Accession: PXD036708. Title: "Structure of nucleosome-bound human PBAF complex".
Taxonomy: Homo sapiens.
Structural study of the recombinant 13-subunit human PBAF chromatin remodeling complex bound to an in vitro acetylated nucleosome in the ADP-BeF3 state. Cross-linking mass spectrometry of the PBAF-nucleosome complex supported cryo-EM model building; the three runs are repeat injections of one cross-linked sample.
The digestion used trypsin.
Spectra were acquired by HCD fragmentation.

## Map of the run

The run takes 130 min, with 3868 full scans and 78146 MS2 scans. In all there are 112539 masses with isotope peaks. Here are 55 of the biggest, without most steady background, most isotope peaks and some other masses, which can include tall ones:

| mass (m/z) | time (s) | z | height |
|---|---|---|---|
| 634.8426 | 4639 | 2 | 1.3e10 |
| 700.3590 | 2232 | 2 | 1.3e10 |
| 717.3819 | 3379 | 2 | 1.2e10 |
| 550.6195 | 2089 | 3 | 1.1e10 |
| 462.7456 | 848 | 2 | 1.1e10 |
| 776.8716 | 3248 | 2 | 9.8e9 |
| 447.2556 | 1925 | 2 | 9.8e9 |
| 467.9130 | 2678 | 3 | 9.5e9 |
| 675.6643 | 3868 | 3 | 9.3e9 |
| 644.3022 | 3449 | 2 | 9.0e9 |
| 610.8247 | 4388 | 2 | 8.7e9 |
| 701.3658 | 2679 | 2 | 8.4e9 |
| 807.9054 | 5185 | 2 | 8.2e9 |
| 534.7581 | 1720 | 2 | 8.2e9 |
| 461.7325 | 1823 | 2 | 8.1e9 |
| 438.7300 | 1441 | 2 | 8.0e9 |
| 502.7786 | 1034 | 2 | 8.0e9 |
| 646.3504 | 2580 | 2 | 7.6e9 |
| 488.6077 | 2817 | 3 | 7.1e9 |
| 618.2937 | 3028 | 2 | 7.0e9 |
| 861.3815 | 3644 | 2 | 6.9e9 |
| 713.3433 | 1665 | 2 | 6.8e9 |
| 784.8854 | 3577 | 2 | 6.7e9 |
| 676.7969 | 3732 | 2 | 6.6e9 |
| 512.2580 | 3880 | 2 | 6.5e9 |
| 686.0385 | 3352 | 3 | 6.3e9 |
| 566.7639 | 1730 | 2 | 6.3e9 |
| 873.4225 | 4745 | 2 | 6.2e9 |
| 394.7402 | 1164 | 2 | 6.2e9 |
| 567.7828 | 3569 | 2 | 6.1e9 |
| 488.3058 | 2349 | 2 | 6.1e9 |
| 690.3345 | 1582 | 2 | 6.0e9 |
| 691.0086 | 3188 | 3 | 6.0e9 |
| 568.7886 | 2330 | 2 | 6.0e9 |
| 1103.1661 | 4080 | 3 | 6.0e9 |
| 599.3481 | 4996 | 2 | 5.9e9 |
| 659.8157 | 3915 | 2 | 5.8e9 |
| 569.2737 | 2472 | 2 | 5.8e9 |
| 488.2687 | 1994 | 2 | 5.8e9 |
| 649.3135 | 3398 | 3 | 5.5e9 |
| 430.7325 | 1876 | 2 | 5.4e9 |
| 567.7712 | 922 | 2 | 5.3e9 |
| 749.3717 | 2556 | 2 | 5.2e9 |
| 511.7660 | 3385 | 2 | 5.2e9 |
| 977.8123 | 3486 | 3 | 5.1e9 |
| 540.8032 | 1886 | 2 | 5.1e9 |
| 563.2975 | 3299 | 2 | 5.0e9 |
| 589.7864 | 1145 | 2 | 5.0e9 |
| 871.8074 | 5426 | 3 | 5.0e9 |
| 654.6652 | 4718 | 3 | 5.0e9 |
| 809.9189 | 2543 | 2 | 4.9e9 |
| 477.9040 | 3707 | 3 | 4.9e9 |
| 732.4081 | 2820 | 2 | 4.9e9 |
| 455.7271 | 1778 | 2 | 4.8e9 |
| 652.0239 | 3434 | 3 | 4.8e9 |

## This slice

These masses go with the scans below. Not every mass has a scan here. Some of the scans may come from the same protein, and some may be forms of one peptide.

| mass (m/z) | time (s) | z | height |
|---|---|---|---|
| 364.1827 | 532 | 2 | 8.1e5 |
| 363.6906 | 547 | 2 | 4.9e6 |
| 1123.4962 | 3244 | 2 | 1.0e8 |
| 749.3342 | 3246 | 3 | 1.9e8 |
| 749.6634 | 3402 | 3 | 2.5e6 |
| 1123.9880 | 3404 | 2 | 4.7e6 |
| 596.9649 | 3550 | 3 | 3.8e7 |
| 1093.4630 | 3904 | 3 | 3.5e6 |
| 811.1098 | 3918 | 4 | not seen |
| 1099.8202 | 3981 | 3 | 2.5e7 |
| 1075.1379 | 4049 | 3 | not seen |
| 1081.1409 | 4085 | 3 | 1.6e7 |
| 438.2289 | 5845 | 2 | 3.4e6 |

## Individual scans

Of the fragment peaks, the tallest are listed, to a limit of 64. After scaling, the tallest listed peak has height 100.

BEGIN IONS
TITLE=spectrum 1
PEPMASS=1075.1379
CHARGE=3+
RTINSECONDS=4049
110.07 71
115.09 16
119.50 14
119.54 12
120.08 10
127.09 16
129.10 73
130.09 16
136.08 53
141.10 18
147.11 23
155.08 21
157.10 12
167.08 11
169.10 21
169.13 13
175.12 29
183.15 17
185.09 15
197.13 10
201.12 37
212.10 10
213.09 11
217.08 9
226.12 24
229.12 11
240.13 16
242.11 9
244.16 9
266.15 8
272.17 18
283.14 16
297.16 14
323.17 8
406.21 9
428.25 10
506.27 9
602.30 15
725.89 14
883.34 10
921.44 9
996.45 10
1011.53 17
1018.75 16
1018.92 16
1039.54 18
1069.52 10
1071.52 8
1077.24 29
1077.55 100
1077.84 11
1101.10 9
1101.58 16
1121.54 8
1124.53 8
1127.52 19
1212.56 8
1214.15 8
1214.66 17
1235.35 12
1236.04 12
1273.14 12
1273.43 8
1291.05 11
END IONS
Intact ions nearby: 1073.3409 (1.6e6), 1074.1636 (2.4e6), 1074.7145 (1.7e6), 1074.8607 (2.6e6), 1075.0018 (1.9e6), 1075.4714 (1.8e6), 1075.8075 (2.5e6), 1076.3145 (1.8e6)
Ions assigned: y1+ at 147.11, y7+ at 883.34, y8+ at 996.45, y9+ at 1124.53, b2+ at 229.12, y1-H2O+ at 129.10, y1-NH3+ at 130.09, a2+ at 201.12, imm. Y at 136.08
Rank 1: DLTDEEKQEYLNEYEAEKIEYN[Ammonia-loss]ESMK, 35%
Protein: SWI/SNF-related matrix-associated actin-dependent regulator of chromatin subfamily E member 1 (SMARCE1, Q969G3), if the peptide is right

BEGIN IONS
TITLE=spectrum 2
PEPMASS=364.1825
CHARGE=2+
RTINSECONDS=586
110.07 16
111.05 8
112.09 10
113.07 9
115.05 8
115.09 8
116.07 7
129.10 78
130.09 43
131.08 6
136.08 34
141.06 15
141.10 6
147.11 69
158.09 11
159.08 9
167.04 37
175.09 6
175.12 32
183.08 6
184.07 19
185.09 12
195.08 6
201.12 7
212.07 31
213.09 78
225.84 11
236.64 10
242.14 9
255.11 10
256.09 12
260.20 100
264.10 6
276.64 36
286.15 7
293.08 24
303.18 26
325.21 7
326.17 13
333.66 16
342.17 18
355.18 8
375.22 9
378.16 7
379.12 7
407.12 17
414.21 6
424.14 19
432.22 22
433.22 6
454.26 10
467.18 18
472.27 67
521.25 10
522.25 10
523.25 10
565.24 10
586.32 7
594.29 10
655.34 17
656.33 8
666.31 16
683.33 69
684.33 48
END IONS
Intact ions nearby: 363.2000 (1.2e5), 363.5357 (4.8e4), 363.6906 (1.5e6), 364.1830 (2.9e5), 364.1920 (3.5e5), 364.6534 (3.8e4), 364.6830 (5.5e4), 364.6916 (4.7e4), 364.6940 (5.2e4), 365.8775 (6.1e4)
Ions assigned: y1+ at 147.11, y2+ at 260.20, y3+ at 375.22, y4+ at 472.27, y4++ at 236.64, b2+ at 159.08, b3+ at 256.09, y1-H2O+ at 129.10, y1-NH3+ at 130.09, y4-H2O+ at 454.26, y5-NH3++ at 276.64, b2-H2O+ at 141.06, a2+ at 131.08, prec-H2O++ at 355.18, int PDL at 326.17
Rank 1: ASN[Ammonia-loss]PDLK, 75%
Protein: SWI/SNF-related matrix-associated actin-dependent regulator of chromatin subfamily E member 1 (SMARCE1, Q969G3), if the peptide is right

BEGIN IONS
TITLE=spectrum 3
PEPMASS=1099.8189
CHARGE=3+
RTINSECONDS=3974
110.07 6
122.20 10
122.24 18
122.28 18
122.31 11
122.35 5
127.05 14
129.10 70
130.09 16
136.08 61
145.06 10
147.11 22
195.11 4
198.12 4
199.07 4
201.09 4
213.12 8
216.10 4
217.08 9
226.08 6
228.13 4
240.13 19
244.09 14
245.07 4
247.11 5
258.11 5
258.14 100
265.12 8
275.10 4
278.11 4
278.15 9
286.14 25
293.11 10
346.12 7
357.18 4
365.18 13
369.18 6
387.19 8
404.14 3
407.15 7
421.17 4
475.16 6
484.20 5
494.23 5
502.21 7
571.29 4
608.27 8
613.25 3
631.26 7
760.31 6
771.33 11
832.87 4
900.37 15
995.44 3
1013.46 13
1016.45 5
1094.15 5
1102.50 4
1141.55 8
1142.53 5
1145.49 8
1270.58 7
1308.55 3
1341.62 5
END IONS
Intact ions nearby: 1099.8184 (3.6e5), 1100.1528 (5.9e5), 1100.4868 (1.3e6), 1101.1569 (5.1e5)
Ions assigned: y1+ at 147.11, y2+ at 278.15, y3+ at 365.18, y4+ at 494.23, y5+ at 608.27, y6+ at 771.33, y7+ at 900.37, y8+ at 1013.46, y9+ at 1141.55, y10+ at 1270.58, y11+ at 1341.62, y16++ at 995.44, b2+ at 286.14, b3+ at 387.19, b4+ at 502.21, b5+ at 631.26, b6+ at 760.31, b8+ at 1016.45, b9+ at 1145.49, b10+ at 1308.55, b13++ at 832.87, y1-H2O+ at 129.10, y1-NH3+ at 130.09, b3-H2O+ at 369.18, b4-H2O+ at 484.20, b5-H2O+ at 613.25, a1+ at 145.06, a2+ at 258.14, prec-NH3+++ at 1094.15, int TD-H2O at 199.07, int EA at 201.09, int NE-CO at 216.10, int TD at 217.08, int NE-H2O at 226.08, int LN at 228.13, int NE at 244.09, int EY-CO at 265.12, int EY-H2O at 275.10, int YN at 278.11, int EY at 293.11, int TDE at 346.12, int LNE at 357.18, int NEY at 407.15, int QEY at 421.17, imm. Y at 136.08
Rank 1: [Carbamidomethyl]-DLTDEEKQEYLNEYEAEKIEYNESMK, 65%; alternatively D[Carbamidomethyl]LTDEEKQEYLNEYEAEKIEYNESMK, 5%
Same sequence; the site is what is uncertain.
Protein: SWI/SNF-related matrix-associated actin-dependent regulator of chromatin subfamily E member 1 (SMARCE1, Q969G3), if the peptide is right

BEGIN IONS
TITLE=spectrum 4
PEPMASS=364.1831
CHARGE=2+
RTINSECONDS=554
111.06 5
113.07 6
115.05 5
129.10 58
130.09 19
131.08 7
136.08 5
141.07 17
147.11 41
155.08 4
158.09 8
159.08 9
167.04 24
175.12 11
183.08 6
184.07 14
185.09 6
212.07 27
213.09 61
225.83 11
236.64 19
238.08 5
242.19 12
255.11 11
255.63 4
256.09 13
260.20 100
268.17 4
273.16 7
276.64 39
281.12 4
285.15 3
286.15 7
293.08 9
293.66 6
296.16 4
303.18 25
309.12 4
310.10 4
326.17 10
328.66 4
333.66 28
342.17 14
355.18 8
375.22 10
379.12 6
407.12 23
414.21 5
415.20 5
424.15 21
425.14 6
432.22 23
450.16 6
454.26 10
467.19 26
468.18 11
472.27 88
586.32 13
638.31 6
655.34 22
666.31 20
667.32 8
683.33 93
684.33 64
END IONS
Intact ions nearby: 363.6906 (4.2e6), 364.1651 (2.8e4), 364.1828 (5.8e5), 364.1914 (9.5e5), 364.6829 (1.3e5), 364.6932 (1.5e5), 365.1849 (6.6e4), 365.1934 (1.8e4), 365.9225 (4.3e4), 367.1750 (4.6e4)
Ions assigned: y1+ at 147.11, y2+ at 260.20, y3+ at 375.22, y4+ at 472.27, y4++ at 236.64, y5++ at 285.15, y6++ at 328.66, b2+ at 159.08, b3+ at 256.09, y1-H2O+ at 129.10, y1-NH3+ at 130.09, y2-H2O+ at 242.19, y4-H2O+ at 454.26, y5-NH3++ at 276.64, y6-H2O+ at 638.31, b2-H2O+ at 141.07, b3-H2O+ at 238.08, b5-H2O+ at 450.16, a2+ at 131.08, prec-H2O++ at 355.18, int N[Ammonia-loss]PD at 310.10, int PDL at 326.17
Rank 1: ASN[Ammonia-loss]PDLK, 70%
Protein: SWI/SNF-related matrix-associated actin-dependent regulator of chromatin subfamily E member 1 (SMARCE1, Q969G3), if the peptide is right

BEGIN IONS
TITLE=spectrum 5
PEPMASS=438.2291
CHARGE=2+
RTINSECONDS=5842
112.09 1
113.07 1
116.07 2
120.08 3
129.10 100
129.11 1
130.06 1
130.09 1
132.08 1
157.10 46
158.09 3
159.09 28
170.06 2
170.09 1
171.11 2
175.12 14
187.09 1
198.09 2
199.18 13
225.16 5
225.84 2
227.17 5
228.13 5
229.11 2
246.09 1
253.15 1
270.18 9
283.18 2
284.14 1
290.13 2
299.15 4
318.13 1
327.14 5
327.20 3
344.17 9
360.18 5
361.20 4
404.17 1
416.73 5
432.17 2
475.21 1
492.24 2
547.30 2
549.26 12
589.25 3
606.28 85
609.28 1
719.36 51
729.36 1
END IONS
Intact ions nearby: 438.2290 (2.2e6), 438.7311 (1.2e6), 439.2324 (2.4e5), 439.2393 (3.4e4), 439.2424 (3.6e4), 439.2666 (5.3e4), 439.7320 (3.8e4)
Ions assigned: y1+ at 175.12, y2+ at 361.20, y3+ at 492.24, y4+ at 549.26, y5+ at 606.28, y6+ at 719.36, y6++ at 360.18, b1+ at 157.10, b2+ at 270.18, b3+ at 327.20, y1-NH3+ at 158.09, y2-NH3+ at 344.17, y3-NH3+ at 475.21, y5-NH3+ at 589.25, a1+ at 129.10, int IG at 171.11, int IGG at 228.13, int GGM at 246.09, int MW-CO at 290.13, int MW at 318.13, int GGMW at 432.17, imm. R-NH3 at 112.09, imm. R at 129.11, imm. W at 159.09
Rank 1: [Carbamyl]-IIGGMWR, 85%
Protein: SWI/SNF-related matrix-associated actin-dependent regulator of chromatin subfamily E member 1 (SMARCE1, Q969G3)

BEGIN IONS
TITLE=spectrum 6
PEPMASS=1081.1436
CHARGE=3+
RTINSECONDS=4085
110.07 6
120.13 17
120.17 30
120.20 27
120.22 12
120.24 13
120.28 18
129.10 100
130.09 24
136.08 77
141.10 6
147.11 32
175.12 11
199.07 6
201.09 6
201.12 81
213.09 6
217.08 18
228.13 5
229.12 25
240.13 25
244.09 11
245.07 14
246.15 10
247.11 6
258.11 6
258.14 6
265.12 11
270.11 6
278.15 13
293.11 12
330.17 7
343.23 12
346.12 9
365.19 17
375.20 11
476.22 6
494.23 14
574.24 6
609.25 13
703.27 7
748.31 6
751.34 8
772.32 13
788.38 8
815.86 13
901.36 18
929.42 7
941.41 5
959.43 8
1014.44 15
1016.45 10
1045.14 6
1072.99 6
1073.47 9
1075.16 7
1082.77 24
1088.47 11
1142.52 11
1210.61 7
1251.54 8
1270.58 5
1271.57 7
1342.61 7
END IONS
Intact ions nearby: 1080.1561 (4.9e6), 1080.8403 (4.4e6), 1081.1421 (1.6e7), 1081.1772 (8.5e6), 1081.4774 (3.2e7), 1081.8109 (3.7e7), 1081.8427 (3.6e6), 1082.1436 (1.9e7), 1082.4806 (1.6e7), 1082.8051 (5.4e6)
Ions assigned: y1+ at 147.11, y2+ at 278.15, y3+ at 365.19, y4+ at 494.23, y5+ at 609.25, y6+ at 772.32, y7+ at 901.36, y8+ at 1014.44, y9+ at 1142.52, y10+ at 1271.57, y11+ at 1342.61, b2+ at 229.12, b3+ at 330.17, b5+ at 574.24, b6+ at 703.27, b8+ at 959.43, b9+ at 1088.47, b10+ at 1251.54, y1-H2O+ at 129.10, y1-NH3+ at 130.09, y4-H2O+ at 476.22, b8-H2O+ at 941.41, a2+ at 201.12, int TD-H2O at 199.07, int TD at 217.08, int LN at 228.13, int EK-H2O at 240.13, int NE at 244.09, int DE at 245.07, int QE at 258.11, int EK at 258.14, int EY-CO at 265.12, int EY at 293.11, int TDE at 346.12, imm. Y at 136.08
Rank 1: DLTDEEKQEYLNEYEAEKIEYN[Deamidated]ESMK, 99%
Protein: SWI/SNF-related matrix-associated actin-dependent regulator of chromatin subfamily E member 1 (SMARCE1, Q969G3)

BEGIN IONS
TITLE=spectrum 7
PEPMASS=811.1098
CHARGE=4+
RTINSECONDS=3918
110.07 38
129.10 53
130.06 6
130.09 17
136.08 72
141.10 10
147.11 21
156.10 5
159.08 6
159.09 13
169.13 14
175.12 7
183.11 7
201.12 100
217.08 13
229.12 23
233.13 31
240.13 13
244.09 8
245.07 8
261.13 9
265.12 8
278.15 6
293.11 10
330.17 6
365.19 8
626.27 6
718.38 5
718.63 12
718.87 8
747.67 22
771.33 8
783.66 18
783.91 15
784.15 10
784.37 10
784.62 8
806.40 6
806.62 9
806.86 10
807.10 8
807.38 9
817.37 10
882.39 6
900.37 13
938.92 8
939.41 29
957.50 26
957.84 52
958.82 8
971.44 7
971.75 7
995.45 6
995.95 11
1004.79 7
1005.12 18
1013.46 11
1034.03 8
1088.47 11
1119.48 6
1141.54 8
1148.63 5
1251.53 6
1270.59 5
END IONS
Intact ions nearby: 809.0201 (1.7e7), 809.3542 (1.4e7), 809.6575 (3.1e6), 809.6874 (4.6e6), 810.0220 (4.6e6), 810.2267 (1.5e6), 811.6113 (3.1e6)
Same neutral mass as scan 6, in a different charge state, but 3 min earlier. A modification may sit on another residue here, which would move the fragments between the two sites. The peaks in common include scan 6's b2+, b3+, b9+, b10+, y1+, y2+ and y3+.
Ions assigned: y1+ at 147.11, y2+ at 278.15, y3+ at 365.19, y6+ at 771.33, y7+ at 900.37, y8+ at 1013.46, y9+ at 1141.54, y10+ at 1270.59, y13++ at 817.37, y15++ at 939.41, y16++ at 995.95, y23+++ at 971.44, y24+++ at 1005.12, b2+ at 229.12, b3+ at 330.17, b9+ at 1088.47, b10+ at 1251.53, b10++ at 626.27, y1-H2O+ at 129.10, y1-NH3+ at 130.09, y2-NH3+ at 261.13, y8-H2O+ at 995.45, a2+ at 201.12, prec-H2O++++ at 806.62, prec-NH3++++ at 806.86, int TD at 217.08, int NE at 244.09, int DE at 245.07, int EY-CO at 265.12, int EY at 293.11, imm. Y at 136.08
Rank 1: DLTDEEKQEYLN[Deamidated]EYEAEKIEYNESMK, 65%; alternatively DLTDEEKQEYLNEYEAEKIEYNESMK selected as M+1, 25%
The extra dalton could be deamidation or an isotope peak.
Protein: SWI/SNF-related matrix-associated actin-dependent regulator of chromatin subfamily E member 1 (SMARCE1, Q969G3)

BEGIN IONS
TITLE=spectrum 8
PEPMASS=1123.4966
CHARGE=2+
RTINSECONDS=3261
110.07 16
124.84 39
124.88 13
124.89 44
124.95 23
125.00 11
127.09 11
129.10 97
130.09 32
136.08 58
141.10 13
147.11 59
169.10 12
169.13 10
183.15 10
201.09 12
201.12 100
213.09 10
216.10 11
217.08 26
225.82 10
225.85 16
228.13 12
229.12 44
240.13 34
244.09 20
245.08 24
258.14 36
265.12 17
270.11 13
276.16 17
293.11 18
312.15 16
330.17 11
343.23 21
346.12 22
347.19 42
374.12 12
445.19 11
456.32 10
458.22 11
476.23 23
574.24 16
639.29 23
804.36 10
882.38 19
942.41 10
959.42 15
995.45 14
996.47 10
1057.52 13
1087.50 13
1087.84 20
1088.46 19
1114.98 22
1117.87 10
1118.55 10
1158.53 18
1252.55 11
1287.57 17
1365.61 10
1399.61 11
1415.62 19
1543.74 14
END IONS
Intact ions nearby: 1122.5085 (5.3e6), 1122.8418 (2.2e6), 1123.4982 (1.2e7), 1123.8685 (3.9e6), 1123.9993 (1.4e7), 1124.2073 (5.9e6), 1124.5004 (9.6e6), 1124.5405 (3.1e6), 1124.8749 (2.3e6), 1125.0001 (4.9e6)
Compared with scan 6, this peptide measures about 995.43 Da lighter. Shared peaks include scan 6's b2+, b3+, b5+, b8+, b9+ and y1+.
Ions assigned: y1+ at 147.11, y2+ at 276.16, y3+ at 347.19, y4+ at 476.23, y5+ at 639.29, y7+ at 882.38, y8+ at 995.45, y9+ at 1158.53, y10+ at 1287.57, y11+ at 1415.62, y12+ at 1543.74, b2+ at 229.12, b3+ at 330.17, b4+ at 445.19, b5+ at 574.24, b8+ at 959.42, b9+ at 1088.46, b13++ at 804.36, y1-H2O+ at 129.10, y1-NH3+ at 130.09, y2-H2O+ at 258.14, y4-H2O+ at 458.22, b3-H2O+ at 312.15, b8-NH3+ at 942.41, a2+ at 201.12, prec-NH3++ at 1114.98, int EA at 201.09, int NE-CO at 216.10, int TD at 217.08, int LN at 228.13, int NE at 244.09, int DE at 245.08, int EY-CO at 265.12, int EY at 293.11, int TDE at 346.12, int DEE at 374.12, imm. Y at 136.08
Rank 1: DLTDEEKQEYLNEYEAEK, 99%
Protein: SWI/SNF-related matrix-associated actin-dependent regulator of chromatin subfamily E member 1 (SMARCE1, Q969G3)

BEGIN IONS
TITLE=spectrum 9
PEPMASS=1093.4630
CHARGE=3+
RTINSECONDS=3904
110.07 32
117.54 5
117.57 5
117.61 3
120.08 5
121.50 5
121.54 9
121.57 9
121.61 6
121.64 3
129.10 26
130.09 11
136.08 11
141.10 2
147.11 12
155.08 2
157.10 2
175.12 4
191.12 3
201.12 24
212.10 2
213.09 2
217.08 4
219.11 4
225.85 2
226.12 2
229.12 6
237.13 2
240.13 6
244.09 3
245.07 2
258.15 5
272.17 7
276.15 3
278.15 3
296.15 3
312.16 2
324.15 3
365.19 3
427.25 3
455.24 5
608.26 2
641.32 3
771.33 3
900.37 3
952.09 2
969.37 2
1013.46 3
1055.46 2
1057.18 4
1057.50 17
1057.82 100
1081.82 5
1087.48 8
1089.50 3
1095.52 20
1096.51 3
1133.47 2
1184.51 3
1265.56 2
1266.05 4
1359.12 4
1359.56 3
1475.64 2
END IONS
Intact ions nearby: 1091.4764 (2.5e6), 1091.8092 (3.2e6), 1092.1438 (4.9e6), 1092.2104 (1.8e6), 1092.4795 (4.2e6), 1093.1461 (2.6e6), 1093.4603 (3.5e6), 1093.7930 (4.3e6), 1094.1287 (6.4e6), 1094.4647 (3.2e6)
Ions assigned: y1+ at 147.11, y2+ at 278.15, y3+ at 365.19, y5+ at 608.26, y6+ at 771.33, y7+ at 900.37, y8+ at 1013.46, b2+ at 229.12, b15++ at 969.37, b18++ at 1133.47, y1-H2O+ at 129.10, y1-NH3+ at 130.09, b3-H2O+ at 312.16, a2+ at 201.12, imm. Y at 136.08
Rank 1: DLTDEEKQEYLNEYEAEKIEYNESMK and a calcium ion in place of two protons (+37.947 Da), position not fixed by the fragments, 40%
Protein: SWI/SNF-related matrix-associated actin-dependent regulator of chromatin subfamily E member 1 (SMARCE1, Q969G3), if the peptide is right

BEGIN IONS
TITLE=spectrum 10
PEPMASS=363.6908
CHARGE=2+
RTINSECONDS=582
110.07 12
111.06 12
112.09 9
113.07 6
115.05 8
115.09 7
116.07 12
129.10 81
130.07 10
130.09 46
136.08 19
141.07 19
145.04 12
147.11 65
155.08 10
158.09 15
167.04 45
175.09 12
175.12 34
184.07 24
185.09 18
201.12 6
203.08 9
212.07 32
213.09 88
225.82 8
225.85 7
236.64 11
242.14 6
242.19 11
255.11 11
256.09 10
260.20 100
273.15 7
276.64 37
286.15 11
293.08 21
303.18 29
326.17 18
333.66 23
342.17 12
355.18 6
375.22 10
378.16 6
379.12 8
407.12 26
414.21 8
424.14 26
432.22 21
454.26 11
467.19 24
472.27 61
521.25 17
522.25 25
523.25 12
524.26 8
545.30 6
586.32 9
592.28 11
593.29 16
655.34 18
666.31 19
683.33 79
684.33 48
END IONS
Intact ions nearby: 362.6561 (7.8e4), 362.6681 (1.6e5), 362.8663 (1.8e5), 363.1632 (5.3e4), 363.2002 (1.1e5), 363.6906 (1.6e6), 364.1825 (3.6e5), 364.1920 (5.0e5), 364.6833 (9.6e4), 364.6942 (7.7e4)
Ions assigned: y1+ at 147.11, y2+ at 260.20, y3+ at 375.22, y4+ at 472.27, y4++ at 236.64, y5+ at 586.32, y6+ at 655.34, b2+ at 141.07, b3+ at 255.11, b5+ at 467.19, y1-H2O+ at 129.10, y1-NH3+ at 130.09, y2-H2O+ at 242.19, y4-H2O+ at 454.26, a2+ at 113.07, prec-NH3++ at 355.18, int PDL at 326.17
Rank 1: AS[Dehydrated]NPDLK, 90%
Protein: SWI/SNF-related matrix-associated actin-dependent regulator of chromatin subfamily E member 1 (SMARCE1, Q969G3)

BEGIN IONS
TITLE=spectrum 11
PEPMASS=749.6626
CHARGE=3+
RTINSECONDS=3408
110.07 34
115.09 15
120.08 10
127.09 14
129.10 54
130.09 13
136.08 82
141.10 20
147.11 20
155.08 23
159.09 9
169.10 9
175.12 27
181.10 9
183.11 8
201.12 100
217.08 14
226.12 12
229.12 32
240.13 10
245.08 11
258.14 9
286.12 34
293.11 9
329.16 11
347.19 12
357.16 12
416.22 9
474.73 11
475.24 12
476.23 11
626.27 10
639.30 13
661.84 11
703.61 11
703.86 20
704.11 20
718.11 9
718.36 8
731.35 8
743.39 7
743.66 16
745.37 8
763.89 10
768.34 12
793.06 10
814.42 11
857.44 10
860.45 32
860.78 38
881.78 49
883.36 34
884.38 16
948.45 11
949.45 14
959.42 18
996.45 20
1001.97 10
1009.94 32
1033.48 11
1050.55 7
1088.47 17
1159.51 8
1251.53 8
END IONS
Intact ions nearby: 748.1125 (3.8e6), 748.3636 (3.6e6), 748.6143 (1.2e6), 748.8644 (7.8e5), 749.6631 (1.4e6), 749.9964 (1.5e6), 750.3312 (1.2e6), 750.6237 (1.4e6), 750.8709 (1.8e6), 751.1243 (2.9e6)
Against scan 8, the neutral mass is about 0.99 Da heavier. Recurring here: scan 8's b2+, b8+, b9+, y1+, y3+, y4+ and y5+. Shifted by that mass: scan 8's y7+ to 883.36, y8+ to 996.45, y9+ to 1159.51.
Ions assigned: y1+ at 147.11, y3+ at 347.19, y4+ at 476.23, y5+ at 639.30, y6+ at 768.34, y7+ at 883.36, y8+ at 996.45, y9+ at 1159.51, y16++ at 1009.94, b2+ at 229.12, b8+ at 959.42, b9+ at 1088.47, b10+ at 1251.53, b10++ at 626.27, y1-H2O+ at 129.10, y1-NH3+ at 130.09, y2-H2O+ at 258.14, a2+ at 201.12, prec-H2O+++ at 743.66, imm. Y at 136.08
Rank 1: DLTDEEKQEYLN[Deamidated]EYEAEK, 99%
Protein: SWI/SNF-related matrix-associated actin-dependent regulator of chromatin subfamily E member 1 (SMARCE1, Q969G3)

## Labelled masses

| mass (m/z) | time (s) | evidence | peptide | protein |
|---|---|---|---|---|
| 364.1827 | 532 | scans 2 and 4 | ASN[Ammonia-loss]PDLK (uncertain) | SMARCE1, if the peptide is right |
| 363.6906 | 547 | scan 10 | AS[Dehydrated]NPDLK | SMARCE1 |
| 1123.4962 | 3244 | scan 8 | DLTDEEKQEYLNEYEAEK | SMARCE1 |
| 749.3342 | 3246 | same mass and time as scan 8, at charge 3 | DLTDEEKQEYLNEYEAEK | SMARCE1 |
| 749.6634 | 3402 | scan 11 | DLTDEEKQEYLN[Deamidated]EYEAEK | SMARCE1 |
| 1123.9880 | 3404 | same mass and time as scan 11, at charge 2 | DLTDEEKQEYLN[Deamidated]EYEAEK | SMARCE1 |
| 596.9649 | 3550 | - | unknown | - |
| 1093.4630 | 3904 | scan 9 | DLTDEEKQEYLNEYEAEKIEYNESMK with a calcium ion in place of two protons (+37.947 Da); the site is not settled (only a guess) | SMARCE1, if the peptide is right |
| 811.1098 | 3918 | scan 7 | DLTDEEKQEYLN[Deamidated]EYEAEKIEYNESMK (uncertain) | SMARCE1 |
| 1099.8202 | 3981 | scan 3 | [Carbamidomethyl]-DLTDEEKQEYLNEYEAEKIEYNESMK (uncertain) | SMARCE1, if the peptide is right |
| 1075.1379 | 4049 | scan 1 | DLTDEEKQEYLNEYEAEKIEYN[Ammonia-loss]ESMK (only a guess) | SMARCE1, if the peptide is right |
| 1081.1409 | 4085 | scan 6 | DLTDEEKQEYLNEYEAEKIEYN[Deamidated]ESMK | SMARCE1 |
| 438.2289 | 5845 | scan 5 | [Carbamyl]-IIGGMWR | SMARCE1 |

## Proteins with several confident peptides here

- Scans 5, 6, 7, 8, 10 and 11: 4 peptides of SWI/SNF-related matrix-associated actin-dependent regulator of chromatin subfamily E member 1 (SMARCE1, Q969G3). These scans cover residues 86-92 and 99-131 of its 411 residues. Scans 1, 2, 3, 4 and 9 may belong here too.